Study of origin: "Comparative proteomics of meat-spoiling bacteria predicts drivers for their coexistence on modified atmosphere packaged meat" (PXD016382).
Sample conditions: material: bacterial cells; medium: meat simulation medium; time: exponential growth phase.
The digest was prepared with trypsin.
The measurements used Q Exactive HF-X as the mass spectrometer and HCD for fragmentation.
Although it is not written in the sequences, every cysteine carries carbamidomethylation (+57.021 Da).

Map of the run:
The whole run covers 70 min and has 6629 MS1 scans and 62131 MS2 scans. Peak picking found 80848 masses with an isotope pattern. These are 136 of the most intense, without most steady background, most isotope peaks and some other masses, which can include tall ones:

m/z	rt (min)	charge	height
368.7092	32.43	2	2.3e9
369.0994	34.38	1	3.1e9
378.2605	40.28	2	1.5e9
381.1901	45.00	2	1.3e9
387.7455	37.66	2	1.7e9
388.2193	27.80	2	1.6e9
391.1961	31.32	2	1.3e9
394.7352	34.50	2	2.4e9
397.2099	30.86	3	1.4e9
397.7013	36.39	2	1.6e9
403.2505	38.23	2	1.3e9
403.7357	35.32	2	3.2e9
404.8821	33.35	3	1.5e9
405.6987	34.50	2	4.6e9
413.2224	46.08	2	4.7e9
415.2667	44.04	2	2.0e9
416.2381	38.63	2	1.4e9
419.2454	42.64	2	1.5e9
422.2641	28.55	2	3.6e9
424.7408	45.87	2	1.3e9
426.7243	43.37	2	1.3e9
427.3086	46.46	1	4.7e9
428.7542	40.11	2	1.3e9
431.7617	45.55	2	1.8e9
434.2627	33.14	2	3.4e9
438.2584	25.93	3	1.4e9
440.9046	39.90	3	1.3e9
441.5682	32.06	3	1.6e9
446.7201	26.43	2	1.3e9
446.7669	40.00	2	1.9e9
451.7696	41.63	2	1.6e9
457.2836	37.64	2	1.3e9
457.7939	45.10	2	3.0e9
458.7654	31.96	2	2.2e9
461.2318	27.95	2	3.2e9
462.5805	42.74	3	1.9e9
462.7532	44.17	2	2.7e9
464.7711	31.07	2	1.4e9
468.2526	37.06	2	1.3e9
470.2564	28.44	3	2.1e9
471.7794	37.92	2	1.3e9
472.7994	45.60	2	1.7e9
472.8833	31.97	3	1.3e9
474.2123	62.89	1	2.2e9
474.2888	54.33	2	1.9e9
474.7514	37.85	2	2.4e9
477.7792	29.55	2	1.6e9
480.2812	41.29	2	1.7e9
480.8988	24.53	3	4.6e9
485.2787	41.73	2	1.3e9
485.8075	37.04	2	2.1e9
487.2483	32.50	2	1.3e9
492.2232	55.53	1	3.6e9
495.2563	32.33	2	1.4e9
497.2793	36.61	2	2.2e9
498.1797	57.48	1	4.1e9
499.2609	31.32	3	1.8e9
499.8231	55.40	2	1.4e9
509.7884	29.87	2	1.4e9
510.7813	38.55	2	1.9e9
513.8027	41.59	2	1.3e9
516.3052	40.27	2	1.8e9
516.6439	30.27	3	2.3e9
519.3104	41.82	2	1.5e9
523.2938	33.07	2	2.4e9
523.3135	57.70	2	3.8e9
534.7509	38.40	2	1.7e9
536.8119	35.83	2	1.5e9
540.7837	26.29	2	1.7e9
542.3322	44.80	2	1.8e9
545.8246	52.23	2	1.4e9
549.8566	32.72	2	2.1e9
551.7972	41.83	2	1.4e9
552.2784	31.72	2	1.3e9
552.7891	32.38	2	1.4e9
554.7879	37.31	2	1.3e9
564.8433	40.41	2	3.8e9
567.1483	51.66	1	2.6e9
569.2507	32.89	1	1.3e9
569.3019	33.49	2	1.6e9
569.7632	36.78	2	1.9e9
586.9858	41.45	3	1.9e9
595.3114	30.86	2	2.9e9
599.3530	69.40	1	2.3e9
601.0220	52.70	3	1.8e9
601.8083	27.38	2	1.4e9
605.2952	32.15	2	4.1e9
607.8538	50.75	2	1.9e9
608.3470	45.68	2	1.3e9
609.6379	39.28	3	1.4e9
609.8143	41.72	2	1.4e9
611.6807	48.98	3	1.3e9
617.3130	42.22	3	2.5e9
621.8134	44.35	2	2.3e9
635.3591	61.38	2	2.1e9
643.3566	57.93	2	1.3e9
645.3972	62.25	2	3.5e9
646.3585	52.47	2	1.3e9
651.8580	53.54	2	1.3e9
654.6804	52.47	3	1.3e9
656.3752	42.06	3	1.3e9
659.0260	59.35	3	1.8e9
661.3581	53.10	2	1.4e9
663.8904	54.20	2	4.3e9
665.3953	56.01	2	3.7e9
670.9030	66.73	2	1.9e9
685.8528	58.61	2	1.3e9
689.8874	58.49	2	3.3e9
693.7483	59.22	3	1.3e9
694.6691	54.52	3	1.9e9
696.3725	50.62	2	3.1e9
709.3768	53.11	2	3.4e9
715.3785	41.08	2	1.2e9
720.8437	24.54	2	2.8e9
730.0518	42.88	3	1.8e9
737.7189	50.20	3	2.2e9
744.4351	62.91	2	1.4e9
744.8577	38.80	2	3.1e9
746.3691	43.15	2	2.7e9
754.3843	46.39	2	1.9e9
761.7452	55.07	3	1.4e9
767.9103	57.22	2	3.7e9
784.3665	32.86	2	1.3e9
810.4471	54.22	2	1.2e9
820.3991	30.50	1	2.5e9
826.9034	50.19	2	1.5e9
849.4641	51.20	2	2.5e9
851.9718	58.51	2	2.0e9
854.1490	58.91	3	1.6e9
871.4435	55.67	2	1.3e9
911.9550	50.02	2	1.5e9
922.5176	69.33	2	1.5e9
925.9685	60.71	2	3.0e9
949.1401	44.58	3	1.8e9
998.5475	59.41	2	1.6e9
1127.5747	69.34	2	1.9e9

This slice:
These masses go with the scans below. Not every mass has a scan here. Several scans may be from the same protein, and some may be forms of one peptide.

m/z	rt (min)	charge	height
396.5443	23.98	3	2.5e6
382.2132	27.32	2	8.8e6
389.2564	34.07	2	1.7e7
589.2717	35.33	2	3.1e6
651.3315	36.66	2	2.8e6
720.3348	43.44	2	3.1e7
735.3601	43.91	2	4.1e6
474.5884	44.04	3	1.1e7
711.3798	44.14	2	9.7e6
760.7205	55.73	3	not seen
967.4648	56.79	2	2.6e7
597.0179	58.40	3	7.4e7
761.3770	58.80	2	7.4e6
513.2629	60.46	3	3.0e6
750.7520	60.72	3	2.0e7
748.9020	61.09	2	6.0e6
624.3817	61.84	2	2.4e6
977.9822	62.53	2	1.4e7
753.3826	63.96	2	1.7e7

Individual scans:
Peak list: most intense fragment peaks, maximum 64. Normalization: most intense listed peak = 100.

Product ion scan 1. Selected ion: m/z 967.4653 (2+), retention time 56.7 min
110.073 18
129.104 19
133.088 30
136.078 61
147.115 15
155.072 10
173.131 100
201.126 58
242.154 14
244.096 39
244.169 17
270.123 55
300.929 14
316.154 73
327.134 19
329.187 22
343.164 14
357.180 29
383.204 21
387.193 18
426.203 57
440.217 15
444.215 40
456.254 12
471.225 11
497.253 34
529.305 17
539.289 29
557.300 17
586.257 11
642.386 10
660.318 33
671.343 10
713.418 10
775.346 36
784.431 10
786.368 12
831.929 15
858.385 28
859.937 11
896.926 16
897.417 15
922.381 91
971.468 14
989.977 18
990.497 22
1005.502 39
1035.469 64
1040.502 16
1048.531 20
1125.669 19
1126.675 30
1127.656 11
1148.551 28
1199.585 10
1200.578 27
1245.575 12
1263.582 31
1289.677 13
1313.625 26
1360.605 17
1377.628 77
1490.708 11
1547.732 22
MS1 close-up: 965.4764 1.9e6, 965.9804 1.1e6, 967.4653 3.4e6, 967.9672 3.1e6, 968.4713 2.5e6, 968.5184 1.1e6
Peptide matches:
1. TVDAGINDLIM[Oxidation]DYNLHN [very high, 99%]
From: DUF2969 domain-containing protein (RAK27_00490, A0AAW9JRD9)
Explained peaks: 110.073 (immonium H); 136.078 (immonium Y); 173.131 (a2); 201.126 (b2); 242.154 (internal AGI); 244.096 (internal DAG); 270.123 (y2); 316.154 (b3); 343.164 (internal IND); 357.180 (internal DAGI); 383.204 (y3); 387.193 (b4); 426.203 (b5-H2O); 444.215 (b5); 456.254 (internal INDL); 497.253 (y4); 529.305 (a6); 539.289 (b6-H2O); 557.300 (b6); 660.318 (y5); 671.343 (b7); 775.346 (y6); 786.368 (b8); 858.385 (y7-CH4SO); 922.381 (y7); 971.468 (y8-CH4SO); 1035.469 (y8); 1148.551 (y9); 1199.585 (y10-CH4SO); 1245.575 (y10-H2O); 1263.582 (y10); 1313.625 (y11-CH4SO); 1360.605 (y11-NH3); 1377.628 (y11); 1490.708 (y12); 1547.732 (y13)

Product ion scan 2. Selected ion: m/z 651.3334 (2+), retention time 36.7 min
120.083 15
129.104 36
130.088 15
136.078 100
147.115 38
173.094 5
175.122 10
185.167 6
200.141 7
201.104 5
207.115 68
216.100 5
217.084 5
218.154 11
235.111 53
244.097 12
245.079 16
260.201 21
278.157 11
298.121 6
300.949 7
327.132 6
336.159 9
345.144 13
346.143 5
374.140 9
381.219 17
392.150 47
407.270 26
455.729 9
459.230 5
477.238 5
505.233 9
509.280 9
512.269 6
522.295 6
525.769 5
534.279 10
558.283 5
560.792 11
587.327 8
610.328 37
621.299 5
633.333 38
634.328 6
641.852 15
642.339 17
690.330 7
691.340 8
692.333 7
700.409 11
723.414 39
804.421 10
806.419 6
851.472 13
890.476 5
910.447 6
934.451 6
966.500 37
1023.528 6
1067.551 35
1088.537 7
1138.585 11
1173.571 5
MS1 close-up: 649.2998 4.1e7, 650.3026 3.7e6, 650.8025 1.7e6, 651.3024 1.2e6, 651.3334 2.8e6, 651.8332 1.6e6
Peptide matches:
1. YATN[Deamidated]QITQYAK [very high, 99%]
From: Adenine phosphoribosyltransferase (apt, A0AAW9JNY2)
Explained peaks: 129.104 (y1-H2O); 130.088 (y1-NH3); 136.078 (immonium Y); 147.115 (y1); 173.094 (internal AT); 200.141 (y2-H2O); 207.115 (a2); 216.100 (internal N[Deamidated]Q-CO); 217.084 (internal TN[Deamidated]); 218.154 (y2); 235.111 (b2); 244.097 (internal N[Deamidated]Q); 327.132 (internal TN[Deamidated]Q-H2O); 336.159 (b3); 345.144 (internal TN[Deamidated]Q); 381.219 (y3); 509.280 (y4); 525.769 (y9-NH3(2+)); 534.279 (y9(2+)); 560.792 (y10-H2O(2+)); 610.328 (y5); 692.333 (b6); 723.414 (y6); 851.472 (y7); 966.500 (y8); 1067.551 (y9); 1138.585 (y10)

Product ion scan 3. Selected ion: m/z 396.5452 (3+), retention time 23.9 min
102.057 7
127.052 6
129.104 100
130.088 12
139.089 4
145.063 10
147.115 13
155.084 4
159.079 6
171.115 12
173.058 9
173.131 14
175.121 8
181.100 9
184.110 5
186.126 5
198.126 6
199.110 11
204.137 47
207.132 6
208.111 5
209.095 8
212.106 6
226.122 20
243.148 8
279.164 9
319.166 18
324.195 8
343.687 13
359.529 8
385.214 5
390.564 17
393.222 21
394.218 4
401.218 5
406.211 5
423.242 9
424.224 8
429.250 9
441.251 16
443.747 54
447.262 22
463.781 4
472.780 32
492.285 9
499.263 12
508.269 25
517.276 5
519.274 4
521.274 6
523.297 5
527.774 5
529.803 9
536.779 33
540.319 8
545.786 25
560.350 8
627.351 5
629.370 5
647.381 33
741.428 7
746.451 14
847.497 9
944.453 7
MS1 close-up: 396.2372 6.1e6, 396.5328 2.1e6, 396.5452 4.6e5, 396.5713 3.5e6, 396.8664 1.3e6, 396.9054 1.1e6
Peptide matches: unknown

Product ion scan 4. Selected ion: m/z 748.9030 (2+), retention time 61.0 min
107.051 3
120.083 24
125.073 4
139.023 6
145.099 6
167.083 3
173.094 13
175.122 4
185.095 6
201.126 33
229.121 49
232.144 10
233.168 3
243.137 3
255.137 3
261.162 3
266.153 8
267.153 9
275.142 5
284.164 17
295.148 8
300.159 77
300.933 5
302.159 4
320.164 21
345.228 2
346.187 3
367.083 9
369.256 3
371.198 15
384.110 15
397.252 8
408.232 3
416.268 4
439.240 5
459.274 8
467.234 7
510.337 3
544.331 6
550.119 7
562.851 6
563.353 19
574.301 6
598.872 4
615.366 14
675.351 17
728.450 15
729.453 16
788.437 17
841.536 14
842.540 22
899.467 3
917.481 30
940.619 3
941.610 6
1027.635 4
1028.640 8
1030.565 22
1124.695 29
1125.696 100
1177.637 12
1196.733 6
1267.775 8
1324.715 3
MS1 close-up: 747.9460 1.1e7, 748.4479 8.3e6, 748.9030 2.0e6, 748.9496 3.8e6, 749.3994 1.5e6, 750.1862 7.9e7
Peptide matches:
1. TAFFIELTDLNGR [very high, 99%]
From: Adenine phosphoribosyltransferase (apt, A0AAW9JNY2)
Explained peaks: 120.083 (immonium F); 145.099 (a2); 173.094 (b2); 175.122 (y1); 232.144 (y2); 320.164 (b3); 346.187 (y3); 408.232 (internal FFI); 439.240 (a4); 459.274 (y4); 467.234 (b4); 574.301 (y5); 675.351 (y6); 788.437 (y7); 899.467 (y8-H2O); 917.481 (y8); 1030.565 (y9); 1177.637 (y10); 1324.715 (y11)

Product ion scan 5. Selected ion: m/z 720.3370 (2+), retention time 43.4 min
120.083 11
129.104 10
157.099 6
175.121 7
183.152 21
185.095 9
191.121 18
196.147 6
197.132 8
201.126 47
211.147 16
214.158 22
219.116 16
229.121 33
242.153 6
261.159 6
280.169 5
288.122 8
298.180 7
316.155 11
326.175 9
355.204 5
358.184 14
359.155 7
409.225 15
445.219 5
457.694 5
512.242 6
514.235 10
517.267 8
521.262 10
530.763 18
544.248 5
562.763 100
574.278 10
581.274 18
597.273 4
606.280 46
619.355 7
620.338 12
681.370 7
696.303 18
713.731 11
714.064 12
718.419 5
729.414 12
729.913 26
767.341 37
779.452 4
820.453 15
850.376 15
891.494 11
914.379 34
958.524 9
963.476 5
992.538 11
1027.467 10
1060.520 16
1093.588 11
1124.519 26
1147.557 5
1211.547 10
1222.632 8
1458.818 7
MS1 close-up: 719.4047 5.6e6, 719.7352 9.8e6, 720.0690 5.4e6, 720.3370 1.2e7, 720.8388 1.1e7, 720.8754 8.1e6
Peptide matches:
1. DISPLM[Oxidation]ADGDAYR [very high, 99%]
From: Adenine phosphoribosyltransferase (apt, A0AAW9JNY2)
Explained peaks: 157.099 (internal SP-CO); 175.121 (y1); 183.152 (internal PL-CO); 185.095 (internal SP); 201.126 (a2); 211.147 (internal PL); 229.121 (b2); 280.169 (internal ISP-H2O); 298.180 (internal ISP); 316.155 (b3); 358.184 (internal PLM[Oxidation]); 409.225 (y3); 445.219 (internal SPLM[Oxidation]); 457.694 (y8(2+)); 514.235 (y9(2+)); 530.763 (y10-CH4SO(2+)); 544.248 (internal PLM[Oxidation]AD); 562.763 (y10(2+)); 574.278 (y11-CH4SO(2+)); 581.274 (y5); 597.273 (y11-H2O(2+)); 606.280 (y11(2+)); 696.303 (y6); 767.341 (y7); 850.376 (y8-CH4SO); 914.379 (y8); 1027.467 (y9); 1060.520 (y10-CH4SO); 1124.519 (y10); 1147.557 (y11-CH4SO); 1211.547 (y11)
Likely also present: AFETTASLVGSTEK [z=2] - 219.116 (b2); 521.262 (y5); 820.453 (y8); 891.494 (y9); 992.538 (y10); 1093.588 (y11); 1222.632 (y12)

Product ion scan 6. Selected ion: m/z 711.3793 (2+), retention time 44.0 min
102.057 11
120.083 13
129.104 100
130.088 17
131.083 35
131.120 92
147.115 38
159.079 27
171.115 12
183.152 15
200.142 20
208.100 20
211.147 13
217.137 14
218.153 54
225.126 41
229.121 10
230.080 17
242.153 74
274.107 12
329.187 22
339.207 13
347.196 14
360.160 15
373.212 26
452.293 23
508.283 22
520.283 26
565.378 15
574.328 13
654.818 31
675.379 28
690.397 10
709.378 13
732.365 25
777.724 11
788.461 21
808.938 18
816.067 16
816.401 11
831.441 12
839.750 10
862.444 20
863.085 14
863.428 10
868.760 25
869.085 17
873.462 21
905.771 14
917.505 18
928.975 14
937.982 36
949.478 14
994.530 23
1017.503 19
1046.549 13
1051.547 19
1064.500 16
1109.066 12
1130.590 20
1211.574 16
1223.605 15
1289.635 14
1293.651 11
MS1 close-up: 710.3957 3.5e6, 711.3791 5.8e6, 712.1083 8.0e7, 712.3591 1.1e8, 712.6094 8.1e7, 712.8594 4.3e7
Peptide matches:
1. KYIADVPDFPEK [high, 90%]
From: Adenine phosphoribosyltransferase (apt, A0AAW9JNY2)
Explained peaks: 102.057 (immonium E); 120.083 (immonium F); 129.104 (y1-H2O); 130.088 (y1-NH3); 147.115 (y1); 373.212 (y3); 520.283 (y4); 690.397 (b6); 732.365 (y6); 831.441 (y7); 1017.503 (y9); 1130.590 (y10); 1293.651 (y11)
Likely also present: LPFDSPEQPYTK [z=2] - 211.147 (b2); 508.283 (y4); 862.444 (y7); 949.478 (y8); 1064.500 (y9); 1211.574 (y10)

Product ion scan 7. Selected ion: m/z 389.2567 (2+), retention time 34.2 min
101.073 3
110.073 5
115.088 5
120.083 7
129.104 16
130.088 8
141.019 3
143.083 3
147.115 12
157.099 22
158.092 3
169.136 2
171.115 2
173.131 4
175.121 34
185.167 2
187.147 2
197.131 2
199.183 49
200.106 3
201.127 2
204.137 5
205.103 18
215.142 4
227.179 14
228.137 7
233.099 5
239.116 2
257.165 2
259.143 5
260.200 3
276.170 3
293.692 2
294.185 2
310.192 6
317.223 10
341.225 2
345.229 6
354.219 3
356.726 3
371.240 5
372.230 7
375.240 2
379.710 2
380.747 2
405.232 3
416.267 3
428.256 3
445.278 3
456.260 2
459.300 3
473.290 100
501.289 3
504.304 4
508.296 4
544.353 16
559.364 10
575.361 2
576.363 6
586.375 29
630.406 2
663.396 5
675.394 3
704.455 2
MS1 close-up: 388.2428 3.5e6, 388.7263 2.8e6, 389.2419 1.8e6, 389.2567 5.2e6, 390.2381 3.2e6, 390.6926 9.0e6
Peptide matches: none found

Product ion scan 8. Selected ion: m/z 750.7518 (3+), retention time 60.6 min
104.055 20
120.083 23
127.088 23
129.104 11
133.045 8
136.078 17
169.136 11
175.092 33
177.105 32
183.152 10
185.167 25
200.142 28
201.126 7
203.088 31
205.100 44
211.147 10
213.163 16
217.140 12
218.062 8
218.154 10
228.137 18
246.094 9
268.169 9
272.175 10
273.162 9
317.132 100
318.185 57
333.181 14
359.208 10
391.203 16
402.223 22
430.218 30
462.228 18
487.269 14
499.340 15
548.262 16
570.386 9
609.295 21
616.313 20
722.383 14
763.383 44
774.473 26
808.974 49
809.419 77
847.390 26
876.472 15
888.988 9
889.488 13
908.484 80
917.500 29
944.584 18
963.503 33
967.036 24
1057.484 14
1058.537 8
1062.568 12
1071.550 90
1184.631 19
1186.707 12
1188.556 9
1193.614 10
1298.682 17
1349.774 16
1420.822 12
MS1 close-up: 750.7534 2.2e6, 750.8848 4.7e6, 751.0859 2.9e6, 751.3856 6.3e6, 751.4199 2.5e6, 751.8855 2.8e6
Peptide matches:
1. GFIVGCPVAYELGIGFAPVRK [very high, 99%]
From: Adenine phosphoribosyltransferase (apt, A0AAW9JNY2)
Explained peaks: 120.083 (immonium F); 129.104 (y1-H2O); 133.045 (immonium C(cam)); 136.078 (immonium Y); 177.105 (a2); 205.100 (b2); 228.137 (internal GIG); 268.169 (internal PVA); 317.132 (internal VGC); 318.185 (b3); 430.218 (internal IVGC); 499.340 (y4); 570.386 (y5); 774.473 (y7); 808.974 (y15(2+)); 888.988 (y16(2+)); 889.488 (y16(2+) iso1); 917.500 (y17(2+)); 944.584 (y9); 967.036 (y18(2+)); 1186.707 (y11); 1349.774 (y12); 1420.822 (y13)

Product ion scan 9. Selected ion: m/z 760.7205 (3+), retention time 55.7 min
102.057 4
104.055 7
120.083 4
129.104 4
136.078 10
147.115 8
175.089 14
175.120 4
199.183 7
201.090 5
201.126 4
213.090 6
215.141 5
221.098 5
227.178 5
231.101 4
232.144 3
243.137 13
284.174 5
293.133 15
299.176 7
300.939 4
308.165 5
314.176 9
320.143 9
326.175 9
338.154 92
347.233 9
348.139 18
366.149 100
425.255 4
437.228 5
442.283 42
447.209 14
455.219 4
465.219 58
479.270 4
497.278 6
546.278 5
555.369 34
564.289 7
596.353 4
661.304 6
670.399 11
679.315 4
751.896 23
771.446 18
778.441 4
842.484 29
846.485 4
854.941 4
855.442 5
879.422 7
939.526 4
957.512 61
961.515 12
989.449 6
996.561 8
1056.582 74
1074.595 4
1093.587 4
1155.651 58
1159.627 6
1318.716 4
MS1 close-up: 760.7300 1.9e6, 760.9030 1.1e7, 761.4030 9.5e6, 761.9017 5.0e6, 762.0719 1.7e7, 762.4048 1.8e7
Peptide matches:
1. ETIEVSYGLEYGSDILQVHK [high, 85%]
2. other [very low, 15%]
From: Adenine phosphoribosyltransferase (apt, A0AAW9JNY2)
Explained peaks: 102.057 (a1); 129.104 (y1-H2O); 136.078 (immonium Y); 147.115 (y1); 213.090 (b2-H2O); 231.101 (b2); 284.174 (y2); 326.175 (b3-H2O); 455.219 (b4-H2O); 854.941 (y15(2+)); 855.442 (y15(2+) iso1); 879.422 (b8); 996.561 (y9); 1159.627 (y10)

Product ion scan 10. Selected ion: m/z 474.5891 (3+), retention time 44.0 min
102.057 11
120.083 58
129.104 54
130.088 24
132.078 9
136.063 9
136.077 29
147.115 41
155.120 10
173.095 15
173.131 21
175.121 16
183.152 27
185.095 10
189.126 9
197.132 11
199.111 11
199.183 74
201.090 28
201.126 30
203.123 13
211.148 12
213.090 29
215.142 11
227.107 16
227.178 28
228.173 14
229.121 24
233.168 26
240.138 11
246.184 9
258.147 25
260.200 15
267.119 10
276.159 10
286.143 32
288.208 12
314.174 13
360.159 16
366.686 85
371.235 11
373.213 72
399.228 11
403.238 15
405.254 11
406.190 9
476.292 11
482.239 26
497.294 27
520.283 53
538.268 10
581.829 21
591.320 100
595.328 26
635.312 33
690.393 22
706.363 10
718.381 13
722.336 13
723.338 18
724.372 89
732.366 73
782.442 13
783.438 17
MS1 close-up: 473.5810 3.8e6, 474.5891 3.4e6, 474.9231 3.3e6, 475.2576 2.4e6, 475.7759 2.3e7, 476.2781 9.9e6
Same neutral mass as scan 6, in a different charge state and at about the same time. Shared peaks include that scan's b6, y1, y3, y4 and y6.
Peptide matches:
1. KYIADVPDFPEK [very high, 99%]
From: Adenine phosphoribosyltransferase (apt, A0AAW9JNY2)
Explained peaks: 102.057 (immonium E); 120.083 (immonium F); 129.104 (y1-H2O); 130.088 (y1-NH3); 136.077 (immonium Y); 147.115 (y1); 185.095 (internal PD-CO); 197.132 (internal VP); 199.111 (internal PE-CO); 213.090 (internal PD); 227.107 (internal PE); 258.147 (y2-H2O); 276.159 (y2); 286.143 (internal ADV); 360.159 (internal PDF); 366.686 (y6(2+)); 373.213 (y3); 399.228 (internal IADV); 405.254 (b3); 476.292 (b4); 520.283 (y4); 591.320 (b5); 635.312 (y5); 690.393 (b6); 732.366 (y6)

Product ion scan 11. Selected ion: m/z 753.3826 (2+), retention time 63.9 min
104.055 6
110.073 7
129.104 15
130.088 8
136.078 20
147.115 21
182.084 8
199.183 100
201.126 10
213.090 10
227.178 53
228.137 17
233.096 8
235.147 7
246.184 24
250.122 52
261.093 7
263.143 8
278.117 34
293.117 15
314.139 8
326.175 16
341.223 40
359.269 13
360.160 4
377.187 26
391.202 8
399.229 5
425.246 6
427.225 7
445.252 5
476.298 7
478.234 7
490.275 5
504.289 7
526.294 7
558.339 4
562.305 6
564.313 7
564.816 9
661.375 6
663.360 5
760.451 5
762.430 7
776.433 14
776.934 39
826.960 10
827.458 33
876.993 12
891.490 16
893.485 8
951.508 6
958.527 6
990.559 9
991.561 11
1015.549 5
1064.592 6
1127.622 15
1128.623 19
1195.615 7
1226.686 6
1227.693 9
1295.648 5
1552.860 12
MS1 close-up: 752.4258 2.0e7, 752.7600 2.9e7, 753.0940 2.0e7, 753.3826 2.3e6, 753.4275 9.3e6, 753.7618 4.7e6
Peptide matches:
1. IKGYDIFNLMEY [high, 90%]
From: Adenine phosphoribosyltransferase (apt, A0AAW9JNY2)
Explained peaks: 104.055 (immonium M); 136.078 (immonium Y); 182.084 (y1); 293.117 (y2-H2O); 445.252 (b4-NH3); 951.508 (b8); 1064.592 (b9); 1195.615 (b10)

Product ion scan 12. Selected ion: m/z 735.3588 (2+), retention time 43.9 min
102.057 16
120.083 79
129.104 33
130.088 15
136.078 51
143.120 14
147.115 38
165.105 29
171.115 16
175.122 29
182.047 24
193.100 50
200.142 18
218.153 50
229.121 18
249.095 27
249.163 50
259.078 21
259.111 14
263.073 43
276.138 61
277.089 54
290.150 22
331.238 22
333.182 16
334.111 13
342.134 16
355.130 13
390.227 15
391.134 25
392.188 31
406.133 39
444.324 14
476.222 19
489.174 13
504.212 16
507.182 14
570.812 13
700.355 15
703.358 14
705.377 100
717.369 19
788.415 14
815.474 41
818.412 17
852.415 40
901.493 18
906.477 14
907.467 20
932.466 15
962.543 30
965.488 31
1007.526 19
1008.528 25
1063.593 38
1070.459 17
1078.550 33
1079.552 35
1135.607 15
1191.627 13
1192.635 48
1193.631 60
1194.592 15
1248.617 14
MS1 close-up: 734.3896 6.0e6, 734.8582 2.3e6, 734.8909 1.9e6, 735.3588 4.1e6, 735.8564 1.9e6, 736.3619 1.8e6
Peptide matches:
1. KDM[Oxidation]FNN[Deamidated]KEDIAK [very low, 20%]
2. KDM[Oxidation]FN[Deamidated]NKEDIAK [very low, 15%]
3. other [moderate, 65%]
From: Uncharacterized protein (CNY62_00965, A0A291BV07, Brochothrix thermosphacta), if the peptide is right
Explained peaks for the first candidate: 102.057 (immonium E); 120.083 (immonium F); 129.104 (y1-H2O); 130.088 (y1-NH3); 147.115 (y1); 200.142 (y2-H2O); 218.153 (y2); 331.238 (y3); 504.212 (b8-NH3(2+)); 703.358 (parent-CH4SO(2+)); 1079.552 (y9)

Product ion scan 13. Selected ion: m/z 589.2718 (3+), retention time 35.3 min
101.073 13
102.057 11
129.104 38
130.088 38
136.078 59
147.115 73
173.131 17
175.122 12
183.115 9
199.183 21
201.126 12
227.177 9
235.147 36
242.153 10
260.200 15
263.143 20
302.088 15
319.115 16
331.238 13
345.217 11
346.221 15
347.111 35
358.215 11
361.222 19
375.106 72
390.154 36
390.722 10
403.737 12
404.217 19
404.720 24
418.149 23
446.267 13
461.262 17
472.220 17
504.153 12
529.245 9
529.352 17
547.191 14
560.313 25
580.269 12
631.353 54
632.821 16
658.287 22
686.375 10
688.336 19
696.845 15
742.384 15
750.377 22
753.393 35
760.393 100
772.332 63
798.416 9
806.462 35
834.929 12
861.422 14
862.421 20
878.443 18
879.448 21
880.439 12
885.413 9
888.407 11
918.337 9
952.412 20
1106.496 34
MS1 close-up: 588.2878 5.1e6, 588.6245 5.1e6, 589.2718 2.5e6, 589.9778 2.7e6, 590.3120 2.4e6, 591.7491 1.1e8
Peptide matches: not identified

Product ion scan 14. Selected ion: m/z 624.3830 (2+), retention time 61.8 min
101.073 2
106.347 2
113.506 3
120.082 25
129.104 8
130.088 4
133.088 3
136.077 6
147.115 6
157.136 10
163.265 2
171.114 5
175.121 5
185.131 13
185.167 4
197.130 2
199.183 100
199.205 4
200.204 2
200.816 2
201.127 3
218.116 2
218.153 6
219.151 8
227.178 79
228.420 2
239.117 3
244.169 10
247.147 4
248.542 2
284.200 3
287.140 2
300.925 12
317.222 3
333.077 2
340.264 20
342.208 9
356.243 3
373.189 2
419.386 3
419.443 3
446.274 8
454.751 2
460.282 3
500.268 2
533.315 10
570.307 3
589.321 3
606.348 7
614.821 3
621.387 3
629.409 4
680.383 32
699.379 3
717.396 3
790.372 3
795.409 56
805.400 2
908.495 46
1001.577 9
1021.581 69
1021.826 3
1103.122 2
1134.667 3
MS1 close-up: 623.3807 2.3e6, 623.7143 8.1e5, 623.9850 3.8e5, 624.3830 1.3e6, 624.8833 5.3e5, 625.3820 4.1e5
Peptide matches:
1. LILLDFSGTLR [very high, 99%]
From: Aromatic acid exporter family protein (RAK27_01040, A0AAW9JLG8)
Explained peaks: 120.082 (immonium F); 175.121 (y1); 199.183 (a2); 227.178 (b2); 340.264 (b3); 342.208 (internal LLD); 446.274 (y4); 454.751 (y8(2+)); 533.315 (y5); 680.383 (y6); 795.409 (y7); 908.495 (y8); 1021.581 (y9); 1134.667 (y10)

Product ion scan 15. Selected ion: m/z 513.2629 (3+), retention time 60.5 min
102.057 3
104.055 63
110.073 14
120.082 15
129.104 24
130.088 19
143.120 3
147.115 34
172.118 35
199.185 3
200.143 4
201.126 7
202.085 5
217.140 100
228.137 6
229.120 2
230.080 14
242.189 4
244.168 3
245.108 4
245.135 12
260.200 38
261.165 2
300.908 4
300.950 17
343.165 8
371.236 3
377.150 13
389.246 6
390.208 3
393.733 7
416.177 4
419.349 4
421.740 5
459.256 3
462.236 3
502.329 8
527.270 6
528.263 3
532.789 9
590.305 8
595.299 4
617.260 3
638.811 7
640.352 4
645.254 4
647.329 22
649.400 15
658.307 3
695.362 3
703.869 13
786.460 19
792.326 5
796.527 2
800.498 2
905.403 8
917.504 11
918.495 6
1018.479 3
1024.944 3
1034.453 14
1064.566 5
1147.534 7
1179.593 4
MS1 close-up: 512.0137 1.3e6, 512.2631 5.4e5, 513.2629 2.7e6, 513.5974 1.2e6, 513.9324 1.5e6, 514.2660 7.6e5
Peptide matches:
1. MLNDFMHFIEIK [very high, 99%]
From: Aromatic acid exporter family protein (RAK27_01040, A0AAW9JLG8)
Explained peaks: 102.057 (immonium E); 104.055 (immonium M); 110.073 (immonium H); 120.082 (immonium F); 129.104 (y1-H2O); 130.088 (y1-NH3); 147.115 (y1); 200.143 (internal LN-CO); 202.085 (internal ND-CO); 217.140 (a2); 228.137 (internal LN); 230.080 (internal ND); 242.189 (y2-H2O); 245.135 (b2); 260.200 (y2); 261.165 (internal FI); 343.165 (internal LND); 371.236 (y3-H2O); 377.150 (internal NDF); 389.246 (y3); 390.208 (internal FIE); 393.733 (y6(2+)); 459.256 (y7(2+)); 502.329 (y4); 527.270 (internal HFIE); 532.789 (y8(2+)); 590.305 (y9(2+)); 638.811 (y10-NH3(2+)); 647.329 (y10(2+)); 649.400 (y5); 695.362 (y11-NH3(2+)); 703.869 (y11(2+)); 786.460 (y6); 917.504 (y7); 1064.566 (y8); 1179.593 (y9)

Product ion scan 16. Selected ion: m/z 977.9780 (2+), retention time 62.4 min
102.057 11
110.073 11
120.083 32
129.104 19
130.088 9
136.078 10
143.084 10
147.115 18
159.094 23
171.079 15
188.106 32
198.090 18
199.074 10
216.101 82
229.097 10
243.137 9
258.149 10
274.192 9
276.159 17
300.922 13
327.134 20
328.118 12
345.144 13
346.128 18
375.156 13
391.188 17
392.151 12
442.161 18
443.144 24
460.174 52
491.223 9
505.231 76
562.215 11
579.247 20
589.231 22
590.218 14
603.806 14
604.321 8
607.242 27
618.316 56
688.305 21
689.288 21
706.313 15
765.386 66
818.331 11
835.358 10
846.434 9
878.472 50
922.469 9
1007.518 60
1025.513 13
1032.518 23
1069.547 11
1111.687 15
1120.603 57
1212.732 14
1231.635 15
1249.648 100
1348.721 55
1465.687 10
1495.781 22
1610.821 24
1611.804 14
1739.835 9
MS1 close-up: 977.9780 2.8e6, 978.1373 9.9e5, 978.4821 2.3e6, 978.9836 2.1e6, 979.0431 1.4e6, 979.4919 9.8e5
Peptide matches:
1. NTEDFVELELFINDEK [very high, 99%]
From: DUF2969 domain-containing protein (RAK27_00490, A0AAW9JRD9)
Explained peaks: 102.057 (immonium E); 120.083 (immonium F); 129.104 (y1-H2O); 130.088 (y1-NH3); 147.115 (y1); 188.106 (a2); 198.090 (b2-H2O); 199.074 (b2-NH3); 216.101 (b2); 243.137 (internal EL); 258.149 (y2-H2O); 276.159 (y2); 327.134 (b3-H2O); 328.118 (b3-NH3); 345.144 (b3); 346.128 (internal TED); 391.188 (y3); 392.151 (internal EDF); 442.161 (b4-H2O); 443.144 (b4-NH3); 460.174 (b4); 491.223 (internal EDFV); 505.231 (y4); 579.247 (a5); 589.231 (b5-H2O); 590.218 (b5-NH3); 607.242 (b5); 618.316 (y5); 688.305 (b6-H2O); 689.288 (b6-NH3); 706.313 (b6); 765.386 (y6); 818.331 (b7-NH3); 835.358 (b7); 878.472 (y7); 1007.518 (y8); 1120.603 (y9); 1231.635 (y10-H2O); 1249.648 (y10); 1348.721 (y11); 1495.781 (y12); 1610.821 (y13)

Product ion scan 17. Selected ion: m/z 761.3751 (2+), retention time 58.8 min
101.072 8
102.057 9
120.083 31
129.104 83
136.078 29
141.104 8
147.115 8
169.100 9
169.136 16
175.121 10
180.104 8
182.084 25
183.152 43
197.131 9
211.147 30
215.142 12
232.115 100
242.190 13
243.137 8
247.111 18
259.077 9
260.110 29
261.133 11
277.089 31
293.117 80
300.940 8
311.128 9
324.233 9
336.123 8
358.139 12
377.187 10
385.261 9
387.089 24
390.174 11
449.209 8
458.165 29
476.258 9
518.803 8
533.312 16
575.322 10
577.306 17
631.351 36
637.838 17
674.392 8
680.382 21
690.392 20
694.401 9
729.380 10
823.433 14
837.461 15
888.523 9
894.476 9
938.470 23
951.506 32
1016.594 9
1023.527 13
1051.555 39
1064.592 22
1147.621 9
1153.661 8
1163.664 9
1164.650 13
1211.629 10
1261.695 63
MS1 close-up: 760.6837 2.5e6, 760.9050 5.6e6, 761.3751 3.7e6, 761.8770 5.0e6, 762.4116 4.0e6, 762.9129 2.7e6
Relative to scan 11, this peptide measures about 15.98 Da heavier. Shared peaks include that scan's b8, b9 and y1.
Peptide matches:
1. IKGYDIFNLM[Oxidation]EY [high, 90%]
From: Adenine phosphoribosyltransferase (apt, A0AAW9JNY2)
Explained peaks: 102.057 (immonium E); 120.083 (immonium F); 136.078 (immonium Y); 182.084 (y1); 242.190 (b2); 293.117 (y2-H2O); 311.128 (y2); 336.123 (internal GYD); 390.174 (internal LM[Oxidation]E); 449.209 (internal GYDI); 458.165 (y3); 476.258 (b8(2+)); 577.306 (b5); 690.392 (b6); 729.380 (parent-CH4SO(2+)); 837.461 (b7); 951.506 (b8); 1064.592 (b9); 1211.629 (b10)
Likely also present: CVPILDETGTIFR [z=2] - 175.121 (y1); 260.110 (b2); 694.401 (y6); 938.470 (y8); 1051.555 (y9); 1164.650 (y10); 1261.695 (y11)

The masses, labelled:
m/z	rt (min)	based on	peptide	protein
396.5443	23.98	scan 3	unassigned	-
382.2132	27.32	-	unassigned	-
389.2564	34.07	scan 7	unassigned	-
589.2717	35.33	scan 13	unassigned	-
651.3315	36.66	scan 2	YATN[Deamidated]QITQYAK	apt
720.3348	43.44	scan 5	DISPLM[Oxidation]ADGDAYR	apt
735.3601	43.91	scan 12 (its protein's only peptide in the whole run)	KDM[Oxidation]FNN[Deamidated]KEDIAK (only a guess)	Uncharacterized protein (A0A291BV07), if the peptide is right (rests on one peptide)
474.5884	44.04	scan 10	KYIADVPDFPEK	apt
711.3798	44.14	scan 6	KYIADVPDFPEK	apt
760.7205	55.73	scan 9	ETIEVSYGLEYGSDILQVHK	apt
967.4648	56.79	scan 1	TVDAGINDLIM[Oxidation]DYNLHN	DUF2969 domain-containing protein (A0AAW9JRD9)
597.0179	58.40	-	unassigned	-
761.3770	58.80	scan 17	IKGYDIFNLM[Oxidation]EY	apt
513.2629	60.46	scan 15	MLNDFMHFIEIK	Aromatic acid exporter family protein (A0AAW9JLG8)
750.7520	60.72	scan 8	GFIVGCPVAYELGIGFAPVRK	apt
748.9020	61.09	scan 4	TAFFIELTDLNGR	apt
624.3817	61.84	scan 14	LILLDFSGTLR	Aromatic acid exporter family protein (A0AAW9JLG8)
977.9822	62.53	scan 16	NTEDFVELELFINDEK	DUF2969 domain-containing protein (A0AAW9JRD9)
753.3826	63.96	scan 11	IKGYDIFNLMEY	apt

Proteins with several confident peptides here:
- Scans 1 and 16: 2 peptides of DUF2969 domain-containing protein (RAK27_00490, A0AAW9JRD9). These scans cover residues 18-33 and 59-75 of its 75 residues.
- Scans 2, 4, 5, 6, 8, 9, 10, 11 and 17: 7 peptides of Adenine phosphoribosyltransferase (apt, A0AAW9JNY2). These scans cover residues 5-16, 22-45, 59-79, 86-105, 144-156 and 159-170 of its 170 residues.
- Scans 14 and 15: 2 peptides of Aromatic acid exporter family protein (RAK27_01040, A0AAW9JLG8). These scans cover residues 171-181 and 308-319 of its 334 residues.